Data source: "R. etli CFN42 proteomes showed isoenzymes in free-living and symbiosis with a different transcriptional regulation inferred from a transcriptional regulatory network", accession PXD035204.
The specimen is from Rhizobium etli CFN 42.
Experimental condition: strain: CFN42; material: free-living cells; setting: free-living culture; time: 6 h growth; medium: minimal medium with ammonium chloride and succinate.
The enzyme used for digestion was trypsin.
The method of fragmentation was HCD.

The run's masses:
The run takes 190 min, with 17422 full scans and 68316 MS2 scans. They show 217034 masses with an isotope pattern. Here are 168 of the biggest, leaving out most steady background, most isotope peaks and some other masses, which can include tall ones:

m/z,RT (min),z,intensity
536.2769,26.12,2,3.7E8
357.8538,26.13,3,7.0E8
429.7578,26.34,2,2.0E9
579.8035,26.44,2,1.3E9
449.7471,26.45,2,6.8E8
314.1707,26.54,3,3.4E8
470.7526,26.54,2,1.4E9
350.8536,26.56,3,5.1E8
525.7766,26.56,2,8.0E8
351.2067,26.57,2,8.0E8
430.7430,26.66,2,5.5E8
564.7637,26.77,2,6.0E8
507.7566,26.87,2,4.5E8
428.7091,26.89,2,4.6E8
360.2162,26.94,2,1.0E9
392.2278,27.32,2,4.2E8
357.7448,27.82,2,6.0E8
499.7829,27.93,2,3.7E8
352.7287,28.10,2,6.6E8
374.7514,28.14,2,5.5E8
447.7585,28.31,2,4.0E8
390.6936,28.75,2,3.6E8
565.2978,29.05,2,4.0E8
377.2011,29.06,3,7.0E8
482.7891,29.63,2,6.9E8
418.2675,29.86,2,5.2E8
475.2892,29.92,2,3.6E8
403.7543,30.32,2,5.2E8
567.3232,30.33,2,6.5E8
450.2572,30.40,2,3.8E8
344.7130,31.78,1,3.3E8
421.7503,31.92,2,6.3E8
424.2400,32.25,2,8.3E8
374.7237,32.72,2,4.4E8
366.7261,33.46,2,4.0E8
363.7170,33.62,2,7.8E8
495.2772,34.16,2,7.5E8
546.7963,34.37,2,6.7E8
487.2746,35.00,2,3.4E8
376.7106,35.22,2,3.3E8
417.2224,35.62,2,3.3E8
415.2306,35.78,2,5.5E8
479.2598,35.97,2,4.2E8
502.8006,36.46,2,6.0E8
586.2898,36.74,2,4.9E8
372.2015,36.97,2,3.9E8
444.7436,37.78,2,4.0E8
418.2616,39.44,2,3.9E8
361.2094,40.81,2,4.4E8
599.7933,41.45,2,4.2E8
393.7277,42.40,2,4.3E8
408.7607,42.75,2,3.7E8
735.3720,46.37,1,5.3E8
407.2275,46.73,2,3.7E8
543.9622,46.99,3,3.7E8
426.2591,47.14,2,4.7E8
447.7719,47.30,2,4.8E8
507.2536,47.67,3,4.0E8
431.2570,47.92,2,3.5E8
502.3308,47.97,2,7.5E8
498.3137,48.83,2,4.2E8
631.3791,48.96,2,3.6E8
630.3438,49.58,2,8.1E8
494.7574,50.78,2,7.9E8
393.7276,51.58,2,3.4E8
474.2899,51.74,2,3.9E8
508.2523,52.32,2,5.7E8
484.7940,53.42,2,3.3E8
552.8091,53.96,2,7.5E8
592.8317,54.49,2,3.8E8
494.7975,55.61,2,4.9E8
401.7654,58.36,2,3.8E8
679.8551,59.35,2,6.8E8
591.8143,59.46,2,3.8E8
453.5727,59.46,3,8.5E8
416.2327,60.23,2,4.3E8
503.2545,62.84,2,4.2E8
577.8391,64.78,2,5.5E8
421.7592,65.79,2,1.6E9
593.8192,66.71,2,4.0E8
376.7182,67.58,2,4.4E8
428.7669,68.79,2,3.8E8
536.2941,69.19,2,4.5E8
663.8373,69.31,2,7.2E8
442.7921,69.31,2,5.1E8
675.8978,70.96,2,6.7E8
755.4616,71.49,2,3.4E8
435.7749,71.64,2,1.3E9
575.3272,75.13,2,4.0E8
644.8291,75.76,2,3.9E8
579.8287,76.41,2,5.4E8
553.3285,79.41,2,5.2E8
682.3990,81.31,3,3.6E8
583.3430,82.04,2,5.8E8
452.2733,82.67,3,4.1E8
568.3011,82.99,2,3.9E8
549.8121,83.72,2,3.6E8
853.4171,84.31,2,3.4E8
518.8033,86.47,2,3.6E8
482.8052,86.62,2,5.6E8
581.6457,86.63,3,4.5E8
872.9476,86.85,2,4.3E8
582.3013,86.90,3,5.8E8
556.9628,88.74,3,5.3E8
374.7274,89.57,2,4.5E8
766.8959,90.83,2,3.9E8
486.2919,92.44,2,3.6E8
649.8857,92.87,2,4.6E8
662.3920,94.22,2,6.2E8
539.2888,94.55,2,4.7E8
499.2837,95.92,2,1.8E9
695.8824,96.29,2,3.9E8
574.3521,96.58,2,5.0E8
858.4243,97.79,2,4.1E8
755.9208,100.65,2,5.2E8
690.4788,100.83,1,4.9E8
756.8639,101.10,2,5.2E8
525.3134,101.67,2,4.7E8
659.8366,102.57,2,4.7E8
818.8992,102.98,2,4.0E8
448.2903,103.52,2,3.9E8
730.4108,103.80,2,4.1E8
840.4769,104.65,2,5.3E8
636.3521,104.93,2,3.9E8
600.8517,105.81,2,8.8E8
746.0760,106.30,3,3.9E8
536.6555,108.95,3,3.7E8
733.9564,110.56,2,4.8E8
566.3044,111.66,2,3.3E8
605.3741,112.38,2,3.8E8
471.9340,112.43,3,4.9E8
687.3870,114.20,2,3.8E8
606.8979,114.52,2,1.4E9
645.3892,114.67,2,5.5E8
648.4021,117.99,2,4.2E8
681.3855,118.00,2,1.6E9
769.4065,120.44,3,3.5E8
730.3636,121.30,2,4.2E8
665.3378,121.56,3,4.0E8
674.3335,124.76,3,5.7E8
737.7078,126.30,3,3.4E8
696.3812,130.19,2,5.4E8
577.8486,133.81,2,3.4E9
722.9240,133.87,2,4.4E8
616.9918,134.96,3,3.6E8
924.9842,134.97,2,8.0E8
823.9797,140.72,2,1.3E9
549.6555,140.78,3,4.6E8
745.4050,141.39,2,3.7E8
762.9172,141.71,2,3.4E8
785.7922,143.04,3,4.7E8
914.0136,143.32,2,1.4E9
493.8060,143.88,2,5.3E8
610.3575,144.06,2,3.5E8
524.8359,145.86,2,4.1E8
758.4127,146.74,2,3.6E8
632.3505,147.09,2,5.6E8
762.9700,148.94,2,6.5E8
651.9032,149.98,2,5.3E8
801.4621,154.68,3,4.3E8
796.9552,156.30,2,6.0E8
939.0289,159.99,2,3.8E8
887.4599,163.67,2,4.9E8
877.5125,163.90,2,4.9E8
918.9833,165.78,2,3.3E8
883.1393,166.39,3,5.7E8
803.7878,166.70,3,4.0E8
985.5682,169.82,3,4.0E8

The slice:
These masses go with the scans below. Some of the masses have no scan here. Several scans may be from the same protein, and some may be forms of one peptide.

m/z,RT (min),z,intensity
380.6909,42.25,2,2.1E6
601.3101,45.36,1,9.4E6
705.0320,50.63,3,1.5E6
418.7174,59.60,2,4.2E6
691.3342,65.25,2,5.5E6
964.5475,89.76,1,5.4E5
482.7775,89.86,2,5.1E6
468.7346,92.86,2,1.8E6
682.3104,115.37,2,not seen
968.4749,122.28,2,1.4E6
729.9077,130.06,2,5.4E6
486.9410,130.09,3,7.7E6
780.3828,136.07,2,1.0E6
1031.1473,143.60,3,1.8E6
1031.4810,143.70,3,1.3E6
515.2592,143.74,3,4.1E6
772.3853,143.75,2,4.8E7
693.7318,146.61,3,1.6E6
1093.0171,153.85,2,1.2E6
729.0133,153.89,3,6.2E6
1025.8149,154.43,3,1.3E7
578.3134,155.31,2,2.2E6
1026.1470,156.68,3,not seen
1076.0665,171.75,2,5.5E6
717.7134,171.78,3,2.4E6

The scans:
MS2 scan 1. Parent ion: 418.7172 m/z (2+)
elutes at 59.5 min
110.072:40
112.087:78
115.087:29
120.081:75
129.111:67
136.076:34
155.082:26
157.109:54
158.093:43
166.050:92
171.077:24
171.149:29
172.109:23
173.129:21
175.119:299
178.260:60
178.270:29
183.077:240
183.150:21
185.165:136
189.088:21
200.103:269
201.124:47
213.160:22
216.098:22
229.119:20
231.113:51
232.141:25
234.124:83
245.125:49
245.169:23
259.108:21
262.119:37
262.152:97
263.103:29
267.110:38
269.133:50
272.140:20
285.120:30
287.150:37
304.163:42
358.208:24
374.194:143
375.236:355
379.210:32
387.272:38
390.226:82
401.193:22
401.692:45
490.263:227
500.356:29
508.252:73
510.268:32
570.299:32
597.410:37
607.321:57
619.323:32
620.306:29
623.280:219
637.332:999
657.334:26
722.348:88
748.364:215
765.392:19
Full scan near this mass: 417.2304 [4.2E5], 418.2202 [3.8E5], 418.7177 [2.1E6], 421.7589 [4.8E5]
First choice: AQFDLSR
Certainty: very high
From: Probable oxidoreductase protein (RHE_CH03117, Q2K5K3)
Peak assignments: Imm-R-NH3 at 112.087, Imm-F at 120.081, y1-H2O at 157.109, y1-NH3 at 158.093, a2 at 172.109, internal-LS-CO at 173.129, y1 at 175.119, b2-NH3 at 183.077, b2 at 200.103, internal-LS at 201.124, internal-DL at 229.119, y2-NH3 at 245.125, y2 at 262.152, internal-FD at 263.103, y3-NH3 at 358.208, y6-H2O 2+ at 374.194, y3 at 375.236, y4 at 490.263, y5-H2O at 619.323, y5-NH3 at 620.306, y5 at 637.332, y6-NH3 at 748.364, y6 at 765.392

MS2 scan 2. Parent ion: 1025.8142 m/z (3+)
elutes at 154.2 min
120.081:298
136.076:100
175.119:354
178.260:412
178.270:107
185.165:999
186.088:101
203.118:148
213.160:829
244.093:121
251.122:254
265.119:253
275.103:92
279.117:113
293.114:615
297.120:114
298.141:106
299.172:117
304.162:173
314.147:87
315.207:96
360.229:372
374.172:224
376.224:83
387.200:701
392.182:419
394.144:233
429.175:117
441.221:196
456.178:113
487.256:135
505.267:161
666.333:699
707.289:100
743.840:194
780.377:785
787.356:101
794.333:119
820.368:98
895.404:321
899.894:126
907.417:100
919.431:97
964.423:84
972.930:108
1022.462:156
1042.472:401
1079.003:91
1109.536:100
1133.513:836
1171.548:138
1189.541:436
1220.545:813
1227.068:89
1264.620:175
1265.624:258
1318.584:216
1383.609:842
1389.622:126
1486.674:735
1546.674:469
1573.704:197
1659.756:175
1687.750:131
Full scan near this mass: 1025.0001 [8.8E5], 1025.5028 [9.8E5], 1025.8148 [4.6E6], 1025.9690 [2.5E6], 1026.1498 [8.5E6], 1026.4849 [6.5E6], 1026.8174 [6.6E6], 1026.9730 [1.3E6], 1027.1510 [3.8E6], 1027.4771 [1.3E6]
First choice: VIFMDQGQIVEQNSPAEFFDNPQHER
Certainty: very high
From: General L-amino acid ABC transporter, ATP-binding protein (aapP, Q2K905)
Peak assignments: Imm-F at 120.081, y1 at 175.119, a2 at 185.165, internal-QG at 186.088, b2 at 213.160, internal-DQ at 244.093, internal-FM-CO at 251.122, internal-FM at 279.117, internal-PAE at 298.141, internal-GQI at 299.172, y2 at 304.162, internal-QGQ at 314.147, b3 at 360.229, internal-FMD at 394.144, internal-DQGQ at 429.175, y3 at 441.221, y5 at 666.333, y12 2+ at 743.840, y6 at 780.377, y13 2+ at 787.356, y7 at 895.404, y15-NH3 2+ at 899.894, b8 at 919.431, y16-NH3 2+ at 964.423, y16 2+ at 972.930, y17 2+ at 1022.462, y8 at 1042.472, y18 2+ at 1079.003, y20 2+ at 1171.548, y9 at 1189.541, y21-NH3 2+ at 1227.068, y10 at 1318.584, y11 at 1389.622, y12 at 1486.674, y13 at 1573.704, y14 at 1687.750
Probable second peptide in the scan: EYVLYYSPELYEDPDR/2 at m/z 1025.97, with b2 at 293.114, y3 at 387.200, b3 at 392.182, b4 at 505.267, y6 at 794.333, y7 at 907.417, y9 at 1133.513, y10 at 1220.545, y11 at 1383.609, y12 at 1546.674, y13 at 1659.756

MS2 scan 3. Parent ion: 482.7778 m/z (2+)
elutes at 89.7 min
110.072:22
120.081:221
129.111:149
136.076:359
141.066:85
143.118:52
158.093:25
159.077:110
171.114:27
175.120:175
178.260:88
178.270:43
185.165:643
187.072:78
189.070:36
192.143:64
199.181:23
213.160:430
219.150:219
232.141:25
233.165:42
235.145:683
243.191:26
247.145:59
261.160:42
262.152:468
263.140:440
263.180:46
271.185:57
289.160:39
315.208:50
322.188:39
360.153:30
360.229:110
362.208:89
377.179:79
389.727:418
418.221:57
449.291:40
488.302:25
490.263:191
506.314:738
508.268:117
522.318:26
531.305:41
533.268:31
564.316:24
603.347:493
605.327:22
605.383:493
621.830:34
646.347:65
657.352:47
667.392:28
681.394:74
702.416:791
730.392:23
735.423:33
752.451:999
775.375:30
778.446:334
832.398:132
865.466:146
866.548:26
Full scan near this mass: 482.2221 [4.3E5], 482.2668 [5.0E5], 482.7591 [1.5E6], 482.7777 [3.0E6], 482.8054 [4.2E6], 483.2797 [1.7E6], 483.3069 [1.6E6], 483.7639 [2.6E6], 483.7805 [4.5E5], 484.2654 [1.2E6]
First choice: VYVLIDSR
Certainty: very high
From: Probable GTP-binding protein EngB (engB, Q2KD28)
Peak assignments: Imm-Y at 136.076, y1-NH3 at 158.093, y1 at 175.120, a2 at 235.145, y2 at 262.152, b2 at 263.140, y3-NH3 at 360.153, b3 at 362.208, y3 at 377.179, y4 at 490.263, y5 at 603.347, y6 at 702.416

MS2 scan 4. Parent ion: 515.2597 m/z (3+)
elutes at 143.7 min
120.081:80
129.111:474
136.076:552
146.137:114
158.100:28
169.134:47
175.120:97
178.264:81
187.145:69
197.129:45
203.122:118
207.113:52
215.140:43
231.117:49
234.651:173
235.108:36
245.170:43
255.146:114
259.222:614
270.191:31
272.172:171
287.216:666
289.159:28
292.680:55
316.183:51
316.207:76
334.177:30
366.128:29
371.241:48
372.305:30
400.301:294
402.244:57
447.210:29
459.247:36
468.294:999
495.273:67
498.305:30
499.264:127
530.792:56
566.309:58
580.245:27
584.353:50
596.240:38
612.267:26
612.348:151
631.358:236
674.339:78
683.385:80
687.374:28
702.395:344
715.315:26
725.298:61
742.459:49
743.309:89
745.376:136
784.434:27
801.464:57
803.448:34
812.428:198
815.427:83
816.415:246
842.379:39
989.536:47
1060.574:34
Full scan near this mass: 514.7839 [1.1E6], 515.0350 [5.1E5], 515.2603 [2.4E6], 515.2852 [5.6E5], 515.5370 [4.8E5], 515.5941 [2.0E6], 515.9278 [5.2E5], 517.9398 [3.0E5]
First choice: MVYDSFVAYPVPR
Certainty: very high
From: Cytochrome b (fbcB, Q2K5T2)
Peak assignments: Imm-F at 120.081, Imm-Y at 136.076, internal-PV-CO at 169.134, y1 at 175.120, internal-PV at 197.129, a2 at 203.122, internal-SF-CO at 207.113, b2 at 231.117, y4 2+ at 234.651, internal-SF at 235.108, y2-NH3 at 255.146, y2 at 272.172, y5 2+ at 316.183, internal-SFV at 334.177, internal-YDS at 366.128, y3 at 371.241, y4 at 468.294, b5 at 596.240, y5 at 631.358, y6 at 702.395, a6 at 715.315, b6-H2O at 725.298, b6 at 743.309, y7-NH3 at 784.434, y7 at 801.464, b7 at 842.379

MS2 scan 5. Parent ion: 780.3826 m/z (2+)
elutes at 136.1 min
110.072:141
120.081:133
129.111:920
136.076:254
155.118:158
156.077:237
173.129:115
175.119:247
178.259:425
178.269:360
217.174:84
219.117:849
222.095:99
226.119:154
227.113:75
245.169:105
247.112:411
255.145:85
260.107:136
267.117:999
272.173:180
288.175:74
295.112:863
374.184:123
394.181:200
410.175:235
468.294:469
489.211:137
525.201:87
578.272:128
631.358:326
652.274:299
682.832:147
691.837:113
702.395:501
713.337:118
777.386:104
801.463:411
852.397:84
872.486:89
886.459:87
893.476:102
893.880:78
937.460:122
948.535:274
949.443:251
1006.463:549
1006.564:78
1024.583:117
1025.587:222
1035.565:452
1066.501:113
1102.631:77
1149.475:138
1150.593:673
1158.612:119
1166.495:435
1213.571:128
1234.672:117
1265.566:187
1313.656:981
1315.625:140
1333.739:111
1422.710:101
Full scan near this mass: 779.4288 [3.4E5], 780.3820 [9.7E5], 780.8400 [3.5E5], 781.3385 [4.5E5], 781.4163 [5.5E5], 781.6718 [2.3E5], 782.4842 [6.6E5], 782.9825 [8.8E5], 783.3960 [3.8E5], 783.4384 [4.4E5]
Compared with scan 4, this peptide measures about 15.99 Da heavier. The peaks in common include scan 4's y1, y2, y4, y5, y6 and y7. Moved by the same mass: scan 4's b2 to 247.112.
First choice: M(ox)VYDSFVAYPVPR
Certainty: very high
From: Cytochrome b (fbcB, Q2K5T2)
Peak assignments: Imm-F at 120.081, Imm-Y at 136.076, y1 at 175.119, a2 at 219.117, b2 at 247.112, y2-NH3 at 255.145, y2 at 272.173, b3 at 410.175, y4 at 468.294, b4 at 525.201, y5 at 631.358, y6 at 702.395, y7 at 801.463, y8 at 948.535, y9 at 1035.565, y10 at 1150.593, y11 at 1313.656

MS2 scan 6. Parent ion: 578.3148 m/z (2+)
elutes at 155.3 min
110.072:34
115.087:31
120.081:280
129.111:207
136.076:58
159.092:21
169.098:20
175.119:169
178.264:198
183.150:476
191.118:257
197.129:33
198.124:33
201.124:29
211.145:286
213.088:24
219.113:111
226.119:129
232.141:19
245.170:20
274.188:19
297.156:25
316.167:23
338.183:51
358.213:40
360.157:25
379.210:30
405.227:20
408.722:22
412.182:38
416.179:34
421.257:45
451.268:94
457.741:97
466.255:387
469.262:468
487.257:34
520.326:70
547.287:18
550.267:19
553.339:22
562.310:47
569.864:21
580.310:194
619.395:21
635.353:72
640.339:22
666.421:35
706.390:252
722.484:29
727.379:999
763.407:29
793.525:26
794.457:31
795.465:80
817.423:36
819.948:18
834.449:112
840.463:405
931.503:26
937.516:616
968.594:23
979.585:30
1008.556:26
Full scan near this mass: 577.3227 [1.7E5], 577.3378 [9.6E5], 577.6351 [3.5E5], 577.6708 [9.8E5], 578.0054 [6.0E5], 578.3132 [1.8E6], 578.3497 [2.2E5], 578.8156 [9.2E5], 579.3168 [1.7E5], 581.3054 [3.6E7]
First choice: FAPLFELYR
Certainty: very high
From: Probable oxidoreductase protein (RHE_CH03117, Q2K5K3)
Peak assignments: Imm-F at 120.081, Imm-Y at 136.076, internal-AP at 169.098, y1 at 175.119, internal-PL-CO at 183.150, a2 at 191.118, internal-PL at 211.145, b2 at 219.113, b3 at 316.167, y2 at 338.183, internal-PLF at 358.213, y3 at 451.268, y7 2+ at 469.262, internal-PLFE at 487.257, y4 at 580.310, y5 at 727.379, internal-PLFELY at 763.407, y6 at 840.463, y7 at 937.516, y8 at 1008.556

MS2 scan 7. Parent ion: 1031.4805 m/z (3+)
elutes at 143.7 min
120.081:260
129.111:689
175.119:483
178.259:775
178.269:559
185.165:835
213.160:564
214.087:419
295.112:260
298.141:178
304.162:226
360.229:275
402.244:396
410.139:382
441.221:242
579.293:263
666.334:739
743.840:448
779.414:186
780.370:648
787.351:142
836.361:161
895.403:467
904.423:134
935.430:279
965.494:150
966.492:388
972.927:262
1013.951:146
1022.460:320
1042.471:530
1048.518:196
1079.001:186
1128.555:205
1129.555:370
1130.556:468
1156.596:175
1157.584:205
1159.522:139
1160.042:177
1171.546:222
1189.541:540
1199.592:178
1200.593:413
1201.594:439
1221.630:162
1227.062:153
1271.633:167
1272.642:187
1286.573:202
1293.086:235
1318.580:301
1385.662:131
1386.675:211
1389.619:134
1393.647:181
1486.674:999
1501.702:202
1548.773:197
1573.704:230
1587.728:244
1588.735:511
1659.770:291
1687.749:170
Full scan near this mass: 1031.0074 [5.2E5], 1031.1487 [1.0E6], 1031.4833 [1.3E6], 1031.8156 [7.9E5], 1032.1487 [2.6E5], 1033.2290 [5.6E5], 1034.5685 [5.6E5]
First choice: VIFM(ox)DQGQIVEQNSPAEFFDNPQHER at M+1
Certainty: very high
From: General L-amino acid ABC transporter, ATP-binding protein (aapP, Q2K905)
Peak assignments: Imm-F at 120.081, y1 at 175.119, a2 at 185.165, b2 at 213.160, internal-FM(ox) at 295.112, internal-PAE at 298.141, y2 at 304.162, b3 at 360.229, internal-FM(ox)D at 410.139, y3 at 441.221, y5 at 666.334, y12 2+ at 743.840, y6 at 780.370, y13 2+ at 787.351, y7 at 895.403, b8 at 935.430, y16 2+ at 972.927, y17-NH3 2+ at 1013.951, y17 2+ at 1022.460, y8 at 1042.471, b9 at 1048.518, y18 2+ at 1079.001, b10-NH3 at 1130.556, y20 2+ at 1171.546, y9 at 1189.541, y21-NH3 2+ at 1227.062, y22 2+ at 1293.086, y10 at 1318.580, b12-H2O at 1386.675, y11 at 1389.619, y12 at 1486.674, b13-NH3 at 1501.702, y13 at 1573.704, b14-NH3 at 1588.735, y14 at 1687.749

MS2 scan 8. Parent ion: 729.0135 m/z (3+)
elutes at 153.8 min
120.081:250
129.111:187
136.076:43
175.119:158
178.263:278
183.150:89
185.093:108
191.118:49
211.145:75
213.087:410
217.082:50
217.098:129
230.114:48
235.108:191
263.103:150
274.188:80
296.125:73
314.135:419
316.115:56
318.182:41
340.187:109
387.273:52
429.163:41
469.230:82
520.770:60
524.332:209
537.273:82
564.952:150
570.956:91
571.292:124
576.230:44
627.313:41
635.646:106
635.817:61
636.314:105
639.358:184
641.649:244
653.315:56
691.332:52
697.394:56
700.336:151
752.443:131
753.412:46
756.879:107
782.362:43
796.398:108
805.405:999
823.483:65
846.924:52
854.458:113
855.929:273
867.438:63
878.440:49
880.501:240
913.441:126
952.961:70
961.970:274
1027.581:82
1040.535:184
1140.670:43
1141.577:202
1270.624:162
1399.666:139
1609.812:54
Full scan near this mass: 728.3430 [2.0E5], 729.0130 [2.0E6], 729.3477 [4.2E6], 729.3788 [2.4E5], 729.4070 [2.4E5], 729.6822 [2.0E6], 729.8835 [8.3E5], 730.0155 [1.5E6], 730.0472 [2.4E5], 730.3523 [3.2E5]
First choice: FDPDTPLEETC(cam)GALDHIVR
Certainty: very high
From: Probable oxidoreductase protein (RHE_CH02454, Q2K7F5)
Peak assignments: Imm-F at 120.081, y1 at 175.119, internal-PL-CO at 183.150, internal-DP-CO at 185.093, internal-PL at 211.145, internal-DP at 213.087, internal-DT at 217.082, a2 at 235.108, b2 at 263.103, y2 at 274.188, internal-PDT-H2O at 296.125, internal-PDT at 314.135, internal-PLE at 340.187, y3 at 387.273, internal-DPDT at 429.163, internal-PLEE at 469.230, y9 2+ at 520.770, y4 at 524.332, y10 2+ at 571.292, b5 at 576.230, y11 2+ at 635.817, y5 at 639.358, y17 3+ at 641.649, internal-PDTPLE at 653.315, y12-H2O 2+ at 691.332, y12 2+ at 700.336, y6 at 752.443, y13 2+ at 756.879, y14-H2O 2+ at 796.398, y14 2+ at 805.405, y7 at 823.483, y15-H2O 2+ at 846.924, y15 2+ at 855.929, y8 at 880.501, y16 2+ at 913.441, y17-H2O 2+ at 952.961, y17 2+ at 961.970, y9 at 1040.535, y10 at 1141.577, y11 at 1270.624, y12 at 1399.666, y14 at 1609.812

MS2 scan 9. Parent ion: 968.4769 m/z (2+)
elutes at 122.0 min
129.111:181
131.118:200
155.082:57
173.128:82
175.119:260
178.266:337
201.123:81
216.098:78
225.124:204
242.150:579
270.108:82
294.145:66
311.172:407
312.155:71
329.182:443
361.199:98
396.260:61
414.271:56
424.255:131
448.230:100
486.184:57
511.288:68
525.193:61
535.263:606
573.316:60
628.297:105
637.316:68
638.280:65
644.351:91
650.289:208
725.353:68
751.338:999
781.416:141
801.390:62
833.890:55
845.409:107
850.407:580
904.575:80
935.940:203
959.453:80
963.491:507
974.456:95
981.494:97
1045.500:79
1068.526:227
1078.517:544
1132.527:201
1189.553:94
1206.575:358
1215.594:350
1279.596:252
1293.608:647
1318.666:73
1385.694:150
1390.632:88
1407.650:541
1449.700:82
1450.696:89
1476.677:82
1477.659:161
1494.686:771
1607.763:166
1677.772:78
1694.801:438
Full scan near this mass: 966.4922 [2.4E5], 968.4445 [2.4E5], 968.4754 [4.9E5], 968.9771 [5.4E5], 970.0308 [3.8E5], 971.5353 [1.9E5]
First choice: LQSLSNSQDLVTDSSWR
Certainty: very high
From: histidine kinase (tcrY, Q2K546)
Peak assignments: internal-SL-CO at 173.128, y1 at 175.119, internal-SL at 201.123, internal-QS at 216.098, b2-NH3 at 225.124, b2 at 242.150, b3-H2O at 311.172, b3-NH3 at 312.155, b3 at 329.182, y2 at 361.199, b4-H2O at 424.255, y3 at 448.230, b5-H2O at 511.288, y4 at 535.263, y5 at 650.289, y6 at 751.338, y7 at 850.407, y8 at 963.491, b10-H2O at 1068.526, y9 at 1078.517, y10-NH3 at 1189.553, y10 at 1206.575, y11 at 1293.608, y12-NH3 at 1390.632, y12 at 1407.650, y13-H2O at 1476.677, y13-NH3 at 1477.659, y13 at 1494.686, y14 at 1607.763, y15-NH3 at 1677.772, y15 at 1694.801

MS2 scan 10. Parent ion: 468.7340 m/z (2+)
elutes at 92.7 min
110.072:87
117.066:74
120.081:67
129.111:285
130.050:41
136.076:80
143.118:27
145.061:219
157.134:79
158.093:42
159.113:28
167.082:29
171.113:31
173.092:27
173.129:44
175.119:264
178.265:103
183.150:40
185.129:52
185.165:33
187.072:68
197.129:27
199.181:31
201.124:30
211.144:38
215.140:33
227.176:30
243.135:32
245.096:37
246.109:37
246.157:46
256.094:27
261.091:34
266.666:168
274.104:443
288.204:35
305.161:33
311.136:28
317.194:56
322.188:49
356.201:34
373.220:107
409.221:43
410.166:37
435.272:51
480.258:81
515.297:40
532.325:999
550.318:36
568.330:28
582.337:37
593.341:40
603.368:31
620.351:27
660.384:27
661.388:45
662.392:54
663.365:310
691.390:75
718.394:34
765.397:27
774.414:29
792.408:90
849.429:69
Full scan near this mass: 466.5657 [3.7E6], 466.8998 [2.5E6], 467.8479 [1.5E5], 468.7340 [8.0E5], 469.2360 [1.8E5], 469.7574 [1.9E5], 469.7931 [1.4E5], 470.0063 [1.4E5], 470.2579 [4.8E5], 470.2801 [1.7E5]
First choice: SGEMPLFR
Certainty: very high
From: Hypothetical conserved protein (RHE_CH03942, Q2K399)
Peak assignments: a2 at 117.066, Imm-F at 120.081, b2 at 145.061, y1-NH3 at 158.093, y1 at 175.119, internal-PL-CO at 183.150, internal-GE at 187.072, internal-PL at 211.144, a3 at 246.109, b3-H2O at 256.094, internal-EM at 261.091, y4 2+ at 266.666, b3 at 274.104, y2-NH3 at 305.161, y2 at 322.188, y3 at 435.272, y4-NH3 at 515.297, y4 at 532.325, y5 at 663.365, y6 at 792.408, y7 at 849.429

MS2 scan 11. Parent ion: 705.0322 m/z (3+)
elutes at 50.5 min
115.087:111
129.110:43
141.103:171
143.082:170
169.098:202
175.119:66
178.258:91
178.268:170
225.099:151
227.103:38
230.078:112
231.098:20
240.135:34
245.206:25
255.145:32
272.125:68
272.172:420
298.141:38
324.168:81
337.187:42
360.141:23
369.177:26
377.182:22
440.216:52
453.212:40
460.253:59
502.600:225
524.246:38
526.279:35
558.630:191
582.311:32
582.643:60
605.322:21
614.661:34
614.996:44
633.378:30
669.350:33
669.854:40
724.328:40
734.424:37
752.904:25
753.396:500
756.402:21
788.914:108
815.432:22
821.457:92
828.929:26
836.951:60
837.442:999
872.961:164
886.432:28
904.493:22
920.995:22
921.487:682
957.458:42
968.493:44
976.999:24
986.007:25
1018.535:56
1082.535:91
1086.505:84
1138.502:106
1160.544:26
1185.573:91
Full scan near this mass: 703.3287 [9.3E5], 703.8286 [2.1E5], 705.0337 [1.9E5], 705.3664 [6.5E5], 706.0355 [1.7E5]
First choice: unassigned

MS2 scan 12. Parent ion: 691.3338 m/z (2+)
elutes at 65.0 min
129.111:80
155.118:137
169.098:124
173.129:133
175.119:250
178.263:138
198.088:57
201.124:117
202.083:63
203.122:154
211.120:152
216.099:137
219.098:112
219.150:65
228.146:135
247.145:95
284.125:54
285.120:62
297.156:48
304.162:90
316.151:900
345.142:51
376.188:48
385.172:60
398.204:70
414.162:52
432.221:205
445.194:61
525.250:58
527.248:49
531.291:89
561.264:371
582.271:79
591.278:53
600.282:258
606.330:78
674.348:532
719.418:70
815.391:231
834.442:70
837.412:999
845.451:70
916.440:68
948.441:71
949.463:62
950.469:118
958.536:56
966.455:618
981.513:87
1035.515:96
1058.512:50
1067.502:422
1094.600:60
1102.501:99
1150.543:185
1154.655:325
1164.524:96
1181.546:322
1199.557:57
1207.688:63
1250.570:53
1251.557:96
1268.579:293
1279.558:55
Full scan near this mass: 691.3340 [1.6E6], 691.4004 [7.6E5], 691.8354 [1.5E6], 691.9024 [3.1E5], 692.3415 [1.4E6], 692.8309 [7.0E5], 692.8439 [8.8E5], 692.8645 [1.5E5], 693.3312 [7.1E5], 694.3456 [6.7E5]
First choice: LSNTEYLEQER
Certainty: very high
From: Probable amino acid ABC transporter, substrate-binding protein (RHE_CH01465, Q2KA68)
Peak assignments: a2 at 173.129, y1 at 175.119, internal-NT-H2O at 198.088, b2 at 201.124, internal-SN at 202.083, internal-NT at 216.099, b3-H2O at 297.156, y2 at 304.162, internal-NTE at 345.142, b4-H2O at 398.204, y3 at 432.221, y8-H2O 2+ at 525.250, b5-H2O at 527.248, y4 at 561.264, y9-H2O 2+ at 582.271, y9 2+ at 591.278, y5 at 674.348, y6 at 837.412, y7-H2O at 948.441, y7 at 966.455, y8 at 1067.502, y9-NH3 at 1164.524, y9 at 1181.546, y10-H2O at 1250.570, y10-NH3 at 1251.557, y10 at 1268.579

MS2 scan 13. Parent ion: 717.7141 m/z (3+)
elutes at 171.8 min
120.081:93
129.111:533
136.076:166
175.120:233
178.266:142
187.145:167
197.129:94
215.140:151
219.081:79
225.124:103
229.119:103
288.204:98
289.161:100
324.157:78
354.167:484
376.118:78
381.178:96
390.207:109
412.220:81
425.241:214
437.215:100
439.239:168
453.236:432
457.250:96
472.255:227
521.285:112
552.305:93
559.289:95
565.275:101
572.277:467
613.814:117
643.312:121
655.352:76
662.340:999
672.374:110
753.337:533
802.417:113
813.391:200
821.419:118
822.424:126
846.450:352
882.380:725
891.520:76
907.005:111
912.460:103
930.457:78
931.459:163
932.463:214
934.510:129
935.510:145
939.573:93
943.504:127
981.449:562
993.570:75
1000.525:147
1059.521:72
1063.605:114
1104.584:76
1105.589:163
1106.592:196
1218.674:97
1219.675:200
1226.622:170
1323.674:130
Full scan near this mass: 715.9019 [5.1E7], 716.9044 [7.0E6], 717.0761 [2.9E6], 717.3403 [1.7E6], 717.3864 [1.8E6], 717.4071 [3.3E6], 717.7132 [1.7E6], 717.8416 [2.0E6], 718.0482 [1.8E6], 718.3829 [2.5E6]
First choice: GVPSLNFLPPEGPPEVAFAGR
Certainty: high
From: Probable GTP-binding protein EngB (engB, Q2KD28)
Peak assignments: Imm-F at 120.081, y1 at 175.120, internal-PPE at 324.157, internal-PPEG at 381.178, internal-PSLN at 412.220, y9 2+ at 472.255, y5 at 521.285, internal-PSLNF at 559.289, y12 2+ at 613.814, y13 2+ at 662.340, internal-PSLNFL at 672.374, y8 at 846.450, y9 at 943.504, y10 at 1000.525, y12 at 1226.622, y13 at 1323.674

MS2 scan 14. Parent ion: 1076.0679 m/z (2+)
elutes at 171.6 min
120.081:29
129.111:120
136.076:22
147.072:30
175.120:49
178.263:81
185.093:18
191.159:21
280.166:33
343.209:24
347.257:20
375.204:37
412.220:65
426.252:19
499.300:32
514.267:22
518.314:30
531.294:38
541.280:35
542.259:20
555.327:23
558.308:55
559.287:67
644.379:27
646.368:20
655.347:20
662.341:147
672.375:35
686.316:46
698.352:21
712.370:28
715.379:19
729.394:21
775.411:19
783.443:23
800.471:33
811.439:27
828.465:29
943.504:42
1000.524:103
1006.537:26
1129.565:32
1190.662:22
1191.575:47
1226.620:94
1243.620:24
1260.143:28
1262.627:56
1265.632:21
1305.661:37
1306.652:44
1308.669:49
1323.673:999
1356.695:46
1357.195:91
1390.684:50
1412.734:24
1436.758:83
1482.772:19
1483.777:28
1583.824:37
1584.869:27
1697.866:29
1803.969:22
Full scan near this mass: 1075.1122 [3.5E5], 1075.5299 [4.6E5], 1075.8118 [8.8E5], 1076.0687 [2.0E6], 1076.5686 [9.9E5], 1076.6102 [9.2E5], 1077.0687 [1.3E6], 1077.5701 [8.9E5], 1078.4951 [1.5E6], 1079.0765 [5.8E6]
Same neutral mass as scan 13, in a different charge state and at about the same time. The peaks in common include scan 13's y1, y9, y10, y12, y13 and y13 2+.
First choice: GVPSLNFLPPEGPPEVAFAGR
Certainty: very high
From: Probable GTP-binding protein EngB (engB, Q2KD28)
Peak assignments: Imm-F at 120.081, y1 at 175.120, internal-PS at 185.093, internal-LNF at 375.204, internal-PSLN at 412.220, internal-PSLNF at 559.287, y13 2+ at 662.341, internal-PSLNFL at 672.375, b7-NH3 at 698.352, b7 at 715.379, a8 at 800.471, b8-NH3 at 811.439, b8 at 828.465, y9 at 943.504, y10 at 1000.524, y11 at 1129.565, y12 at 1226.620, y13-NH3 at 1306.652, y13 at 1323.673, y14 at 1436.758, y15 at 1583.824, y16 at 1697.866

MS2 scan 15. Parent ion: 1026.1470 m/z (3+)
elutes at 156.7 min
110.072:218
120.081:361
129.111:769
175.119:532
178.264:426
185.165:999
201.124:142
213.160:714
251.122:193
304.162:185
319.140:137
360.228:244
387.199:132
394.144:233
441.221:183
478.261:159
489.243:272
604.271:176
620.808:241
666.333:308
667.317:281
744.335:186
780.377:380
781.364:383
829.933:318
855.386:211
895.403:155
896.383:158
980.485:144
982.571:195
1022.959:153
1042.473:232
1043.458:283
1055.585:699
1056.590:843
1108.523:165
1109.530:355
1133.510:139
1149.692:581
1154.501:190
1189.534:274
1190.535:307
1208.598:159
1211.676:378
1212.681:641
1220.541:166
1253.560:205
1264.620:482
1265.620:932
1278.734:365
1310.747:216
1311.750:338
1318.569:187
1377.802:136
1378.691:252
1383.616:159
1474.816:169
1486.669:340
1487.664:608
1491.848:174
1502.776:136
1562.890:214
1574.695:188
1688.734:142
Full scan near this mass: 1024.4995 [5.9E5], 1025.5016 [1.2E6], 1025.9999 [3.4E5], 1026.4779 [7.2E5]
First choice: VIFMDQGQIVEQNSPAEFFDN(deam)PQHER
Certainty: very low
Could also be: VIFMDQGQIVEQNSPAEFFDNPQ(deam)HER [very low]
These differ only in where the modification sits.
From: General L-amino acid ABC transporter, ATP-binding protein (aapP, Q2K905), if the peptide is right
Peak assignments for the leading candidate: Imm-H at 110.072, Imm-F at 120.081, y1 at 175.119, a2 at 185.165, b2 at 213.160, y2 at 304.162, b3 at 360.228, internal-FMD at 394.144, y3 at 441.221, y5 at 666.333, y12 2+ at 744.335, y6 at 781.364, y7 at 896.383, y17 2+ at 1022.959, y8 at 1043.458, y9 at 1190.535, y12 at 1487.664, y13 at 1574.695, y14 at 1688.734

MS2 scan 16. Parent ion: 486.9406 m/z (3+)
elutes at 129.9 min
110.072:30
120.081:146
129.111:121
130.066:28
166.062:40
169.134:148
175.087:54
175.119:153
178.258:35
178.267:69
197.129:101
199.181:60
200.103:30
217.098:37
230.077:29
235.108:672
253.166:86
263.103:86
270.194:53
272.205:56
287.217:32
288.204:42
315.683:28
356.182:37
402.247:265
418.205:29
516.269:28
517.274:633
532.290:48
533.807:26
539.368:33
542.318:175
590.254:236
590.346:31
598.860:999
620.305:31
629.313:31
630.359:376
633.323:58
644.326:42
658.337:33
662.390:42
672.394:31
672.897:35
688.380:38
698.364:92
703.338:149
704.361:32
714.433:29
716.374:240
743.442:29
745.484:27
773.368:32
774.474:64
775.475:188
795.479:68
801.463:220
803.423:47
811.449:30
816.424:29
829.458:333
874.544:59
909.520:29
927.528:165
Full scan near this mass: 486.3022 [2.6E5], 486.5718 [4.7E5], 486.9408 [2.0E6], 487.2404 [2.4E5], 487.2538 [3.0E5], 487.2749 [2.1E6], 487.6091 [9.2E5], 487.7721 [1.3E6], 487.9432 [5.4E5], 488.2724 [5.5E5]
First choice: DFIRPSIIDNIR
Certainty: very high
From: Probable oxidoreductase protein (RHE_CH02454, Q2K7F5)
Peak assignments: Imm-F at 120.081, y1 at 175.119, internal-DN at 230.077, a2 at 235.108, b2 at 263.103, y2-H2O at 270.194, y2 at 288.204, y5 2+ at 315.683, y3 at 402.247, y4 at 517.274, b4 at 532.290, y9-NH3 2+ at 533.807, y9 2+ at 542.318, y10-NH3 2+ at 590.346, y10 2+ at 598.860, y5 at 630.359, y11 2+ at 672.394, y11 2+ isotope at 672.897, a6 at 688.380, b6-H2O at 698.364, b6 at 716.374, y6 at 743.442, a7 at 801.463, b7-H2O at 811.449, b7 at 829.458, y8-H2O at 909.520, y8 at 927.528

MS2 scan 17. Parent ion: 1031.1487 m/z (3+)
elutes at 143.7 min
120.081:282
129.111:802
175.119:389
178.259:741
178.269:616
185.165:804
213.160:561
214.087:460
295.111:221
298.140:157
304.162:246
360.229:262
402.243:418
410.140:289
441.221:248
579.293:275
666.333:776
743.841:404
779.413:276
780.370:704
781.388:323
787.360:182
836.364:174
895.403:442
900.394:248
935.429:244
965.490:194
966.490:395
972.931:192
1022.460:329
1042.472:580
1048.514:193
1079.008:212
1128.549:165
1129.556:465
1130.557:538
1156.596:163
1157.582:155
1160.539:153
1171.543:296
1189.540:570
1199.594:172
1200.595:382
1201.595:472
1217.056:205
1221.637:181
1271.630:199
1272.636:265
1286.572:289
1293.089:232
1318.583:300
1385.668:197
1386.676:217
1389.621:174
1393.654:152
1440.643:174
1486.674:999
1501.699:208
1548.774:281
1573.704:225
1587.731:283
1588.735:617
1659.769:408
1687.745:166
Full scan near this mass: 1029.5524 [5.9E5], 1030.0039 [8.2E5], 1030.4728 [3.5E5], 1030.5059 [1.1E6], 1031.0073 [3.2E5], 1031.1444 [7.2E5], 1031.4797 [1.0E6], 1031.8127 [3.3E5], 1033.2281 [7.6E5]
Compared with scan 2, this peptide measures about 16.00 Da heavier. Recurring here: that scan's y12 2+, y13, y13 2+, y14, y16 2+, y17 2+, y18 2+ and y20 2+. Shifted by that mass: scan 2's b8 to 935.429.
First choice: VIFM(ox)DQGQIVEQNSPAEFFDNPQHER
Certainty: very high
From: General L-amino acid ABC transporter, ATP-binding protein (aapP, Q2K905)
Peak assignments: Imm-F at 120.081, y1 at 175.119, a2 at 185.165, b2 at 213.160, internal-FM(ox) at 295.111, internal-PAE at 298.140, y2 at 304.162, b3 at 360.229, internal-FM(ox)D at 410.140, y3 at 441.221, y5 at 666.333, y12 2+ at 743.841, y6 at 780.370, y13 2+ at 787.360, y7 at 895.403, b8 at 935.429, y16 2+ at 972.931, y17 2+ at 1022.460, y8 at 1042.472, b9 at 1048.514, y18 2+ at 1079.008, b10-NH3 at 1130.557, y20 2+ at 1171.543, y9 at 1189.540, y22 2+ at 1293.089, y10 at 1318.583, b12-H2O at 1386.676, y11 at 1389.621, y12 at 1486.674, b13-NH3 at 1501.699, y13 at 1573.704, b14-NH3 at 1588.735, y14 at 1687.745

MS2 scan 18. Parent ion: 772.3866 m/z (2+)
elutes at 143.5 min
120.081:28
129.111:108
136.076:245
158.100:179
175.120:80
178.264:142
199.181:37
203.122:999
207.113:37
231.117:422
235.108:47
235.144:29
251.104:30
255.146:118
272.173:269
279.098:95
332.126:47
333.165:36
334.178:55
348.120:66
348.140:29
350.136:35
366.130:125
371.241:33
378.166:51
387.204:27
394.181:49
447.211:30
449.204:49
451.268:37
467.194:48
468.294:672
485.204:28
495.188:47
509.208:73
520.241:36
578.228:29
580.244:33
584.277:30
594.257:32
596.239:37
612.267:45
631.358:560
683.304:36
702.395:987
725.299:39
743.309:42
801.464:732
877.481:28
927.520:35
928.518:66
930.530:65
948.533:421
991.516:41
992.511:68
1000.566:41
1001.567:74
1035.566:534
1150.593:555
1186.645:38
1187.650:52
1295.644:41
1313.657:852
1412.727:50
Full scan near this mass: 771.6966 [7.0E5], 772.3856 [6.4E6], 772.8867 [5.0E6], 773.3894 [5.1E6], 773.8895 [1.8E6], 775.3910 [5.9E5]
The same neutral mass as scan 4, in a different charge state and at about the same time. Recurring here: scan 4's b6, y1, y2, y3, y4, y5, y6 and y7.
First choice: MVYDSFVAYPVPR
Certainty: very high
From: Cytochrome b (fbcB, Q2K5T2)
Peak assignments: Imm-F at 120.081, Imm-Y at 136.076, y1 at 175.120, a2 at 203.122, internal-SF-CO at 207.113, b2 at 231.117, internal-SF at 235.108, internal-YD-CO at 251.104, y2-NH3 at 255.146, y2 at 272.173, internal-YD at 279.098, internal-DSF-H2O at 332.126, internal-SFV at 334.178, internal-YDS-H2O at 348.120, internal-DSF at 350.136, internal-YDS at 366.130, y3 at 371.241, internal-VYD at 378.166, b3 at 394.181, internal-DSFV at 449.204, y4-NH3 at 451.268, y4 at 468.294, b4 at 509.208, b5-H2O at 578.228, b5 at 596.239, y5 at 631.358, y6 at 702.395, b6-H2O at 725.299, b6 at 743.309, y7 at 801.464, y8 at 948.533, y9 at 1035.566, y10 at 1150.593, y11-H2O at 1295.644, y11 at 1313.657, y12 at 1412.727

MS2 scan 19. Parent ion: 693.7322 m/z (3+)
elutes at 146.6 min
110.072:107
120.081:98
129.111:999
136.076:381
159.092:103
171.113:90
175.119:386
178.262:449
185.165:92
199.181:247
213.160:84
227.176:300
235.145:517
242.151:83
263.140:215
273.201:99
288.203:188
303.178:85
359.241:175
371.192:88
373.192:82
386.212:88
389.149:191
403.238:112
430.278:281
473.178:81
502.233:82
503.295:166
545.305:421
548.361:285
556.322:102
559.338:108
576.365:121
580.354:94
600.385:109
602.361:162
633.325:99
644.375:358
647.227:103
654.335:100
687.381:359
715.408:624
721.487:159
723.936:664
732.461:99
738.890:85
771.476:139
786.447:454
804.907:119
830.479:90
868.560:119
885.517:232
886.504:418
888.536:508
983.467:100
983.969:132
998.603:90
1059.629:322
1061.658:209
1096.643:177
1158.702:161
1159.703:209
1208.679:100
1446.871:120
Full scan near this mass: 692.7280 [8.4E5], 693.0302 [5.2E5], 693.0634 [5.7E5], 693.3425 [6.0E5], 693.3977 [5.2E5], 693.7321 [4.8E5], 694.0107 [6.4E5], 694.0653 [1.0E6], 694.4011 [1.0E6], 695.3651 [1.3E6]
First choice: no reliable match

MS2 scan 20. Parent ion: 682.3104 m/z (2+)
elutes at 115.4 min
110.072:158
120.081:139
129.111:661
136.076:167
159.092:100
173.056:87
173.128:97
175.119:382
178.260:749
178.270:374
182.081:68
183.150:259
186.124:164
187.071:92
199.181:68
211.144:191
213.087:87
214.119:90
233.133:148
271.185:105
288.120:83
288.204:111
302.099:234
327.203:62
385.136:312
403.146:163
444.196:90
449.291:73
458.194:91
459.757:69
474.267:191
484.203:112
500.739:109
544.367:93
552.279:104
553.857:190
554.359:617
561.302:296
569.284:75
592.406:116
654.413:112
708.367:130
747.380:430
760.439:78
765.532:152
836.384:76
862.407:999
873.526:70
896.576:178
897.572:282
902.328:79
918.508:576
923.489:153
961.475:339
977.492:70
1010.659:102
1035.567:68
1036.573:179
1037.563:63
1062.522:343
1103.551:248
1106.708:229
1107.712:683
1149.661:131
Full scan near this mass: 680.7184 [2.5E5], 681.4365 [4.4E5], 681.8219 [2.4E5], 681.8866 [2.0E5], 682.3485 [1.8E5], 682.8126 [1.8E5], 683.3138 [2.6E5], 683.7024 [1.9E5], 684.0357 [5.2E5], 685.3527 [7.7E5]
First choice: DGETVDWSGELR
Certainty: very high
From: Probable oxidoreductase protein (RHE_CH03117, Q2K5K3)
Peak assignments: Imm-W at 159.092, b2 at 173.056, y1 at 175.119, internal-GET at 288.120, y2 at 288.204, b3 at 302.099, b4-H2O at 385.136, b4 at 403.146, y4 at 474.267, b5-H2O at 484.203, y5 at 561.302, y6 at 747.380, y7 at 862.407, y8 at 961.475, y9 at 1062.522

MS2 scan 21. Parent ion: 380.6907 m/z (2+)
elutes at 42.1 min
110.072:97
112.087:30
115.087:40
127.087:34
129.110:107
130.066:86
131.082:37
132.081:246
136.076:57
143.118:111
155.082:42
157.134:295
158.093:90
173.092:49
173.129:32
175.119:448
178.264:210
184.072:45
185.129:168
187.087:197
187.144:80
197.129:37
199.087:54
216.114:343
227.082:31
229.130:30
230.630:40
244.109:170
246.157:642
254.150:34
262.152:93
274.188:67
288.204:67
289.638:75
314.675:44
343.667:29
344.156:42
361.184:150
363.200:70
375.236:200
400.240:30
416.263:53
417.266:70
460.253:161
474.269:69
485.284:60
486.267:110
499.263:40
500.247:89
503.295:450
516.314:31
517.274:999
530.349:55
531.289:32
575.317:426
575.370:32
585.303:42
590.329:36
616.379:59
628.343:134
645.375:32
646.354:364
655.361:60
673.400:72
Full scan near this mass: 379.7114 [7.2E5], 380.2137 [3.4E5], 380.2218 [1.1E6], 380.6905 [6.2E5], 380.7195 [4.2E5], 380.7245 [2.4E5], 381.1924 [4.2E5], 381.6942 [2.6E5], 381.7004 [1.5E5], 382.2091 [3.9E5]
First choice: GWGPTSR
Certainty: high
From: Probable oxidoreductase protein (RHE_CH03117, Q2K5K3)
Peak assignments: Imm-R-NH3 at 112.087, y1-NH3 at 158.093, y1 at 175.119, a2 at 216.114, y4 2+ at 230.630, b2 at 244.109, y2 at 262.152, y6-NH3 2+ at 343.667, y3 at 363.200, y4 at 460.253, y5-H2O at 499.263, y5-NH3 at 500.247, y5 at 517.274

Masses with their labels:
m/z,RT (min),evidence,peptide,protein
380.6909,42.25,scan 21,GWGPTSR,Probable oxidoreductase protein (Q2K5K3)
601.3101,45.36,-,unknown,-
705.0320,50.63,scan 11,unknown,-
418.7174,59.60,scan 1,AQFDLSR,Probable oxidoreductase protein (Q2K5K3)
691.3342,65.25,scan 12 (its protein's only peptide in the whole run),LSNTEYLEQER,"Probable amino acid ABC transporter, substrate-binding protein (Q2KA68) (rests on one peptide)"
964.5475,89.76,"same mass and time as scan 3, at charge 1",VYVLIDSR,engB
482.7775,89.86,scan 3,VYVLIDSR,engB
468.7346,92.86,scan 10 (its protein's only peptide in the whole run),SGEMPLFR,Hypothetical conserved protein (Q2K399) (rests on one peptide)
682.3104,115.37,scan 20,DGETVDWSGELR,Probable oxidoreductase protein (Q2K5K3)
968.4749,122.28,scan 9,LQSLSNSQDLVTDSSWR,tcrY
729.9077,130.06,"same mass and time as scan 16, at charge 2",DFIRPSIIDNIR,Probable oxidoreductase protein (Q2K7F5)
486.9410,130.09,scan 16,DFIRPSIIDNIR,Probable oxidoreductase protein (Q2K7F5)
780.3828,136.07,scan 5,M(ox)VYDSFVAYPVPR,fbcB
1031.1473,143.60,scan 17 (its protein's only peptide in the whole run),VIFM(ox)DQGQIVEQNSPAEFFDNPQHER,aapP (rests on one peptide)
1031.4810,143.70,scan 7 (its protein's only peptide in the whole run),VIFM(ox)DQGQIVEQNSPAEFFDNPQHER at M+1,aapP (rests on one peptide)
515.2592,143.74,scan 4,MVYDSFVAYPVPR,fbcB
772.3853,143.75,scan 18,MVYDSFVAYPVPR,fbcB
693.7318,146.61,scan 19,unknown,-
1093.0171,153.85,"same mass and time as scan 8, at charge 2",FDPDTPLEETC(cam)GALDHIVR,Probable oxidoreductase protein (Q2K7F5)
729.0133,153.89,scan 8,FDPDTPLEETC(cam)GALDHIVR,Probable oxidoreductase protein (Q2K7F5)
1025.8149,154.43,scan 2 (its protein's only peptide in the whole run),VIFMDQGQIVEQNSPAEFFDNPQHER,aapP (rests on one peptide)
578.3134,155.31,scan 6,FAPLFELYR,Probable oxidoreductase protein (Q2K5K3)
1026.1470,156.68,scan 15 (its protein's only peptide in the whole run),VIFMDQGQIVEQNSPAEFFDN(deam)PQHER (only a guess),"aapP, if the peptide is right (rests on one peptide)"
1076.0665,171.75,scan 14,GVPSLNFLPPEGPPEVAFAGR,engB
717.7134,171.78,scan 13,GVPSLNFLPPEGPPEVAFAGR,engB

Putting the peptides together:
- Scans 1, 6, 20 and 21: 4 peptides of Probable oxidoreductase protein (RHE_CH03117, Q2K5K3). These scans cover residues 145-156, 208-216 and 266-279 of its 353 residues.
- Scans 3, 13 and 14: 2 peptides of Probable GTP-binding protein EngB (engB, Q2KD28). These scans cover residues 18-38 and 125-132 of its 217 residues.
- Scans 8 and 16: 2 peptides of Probable oxidoreductase protein (RHE_CH02454, Q2K7F5). These scans cover residues 140-158 and 253-264 of its 343 residues.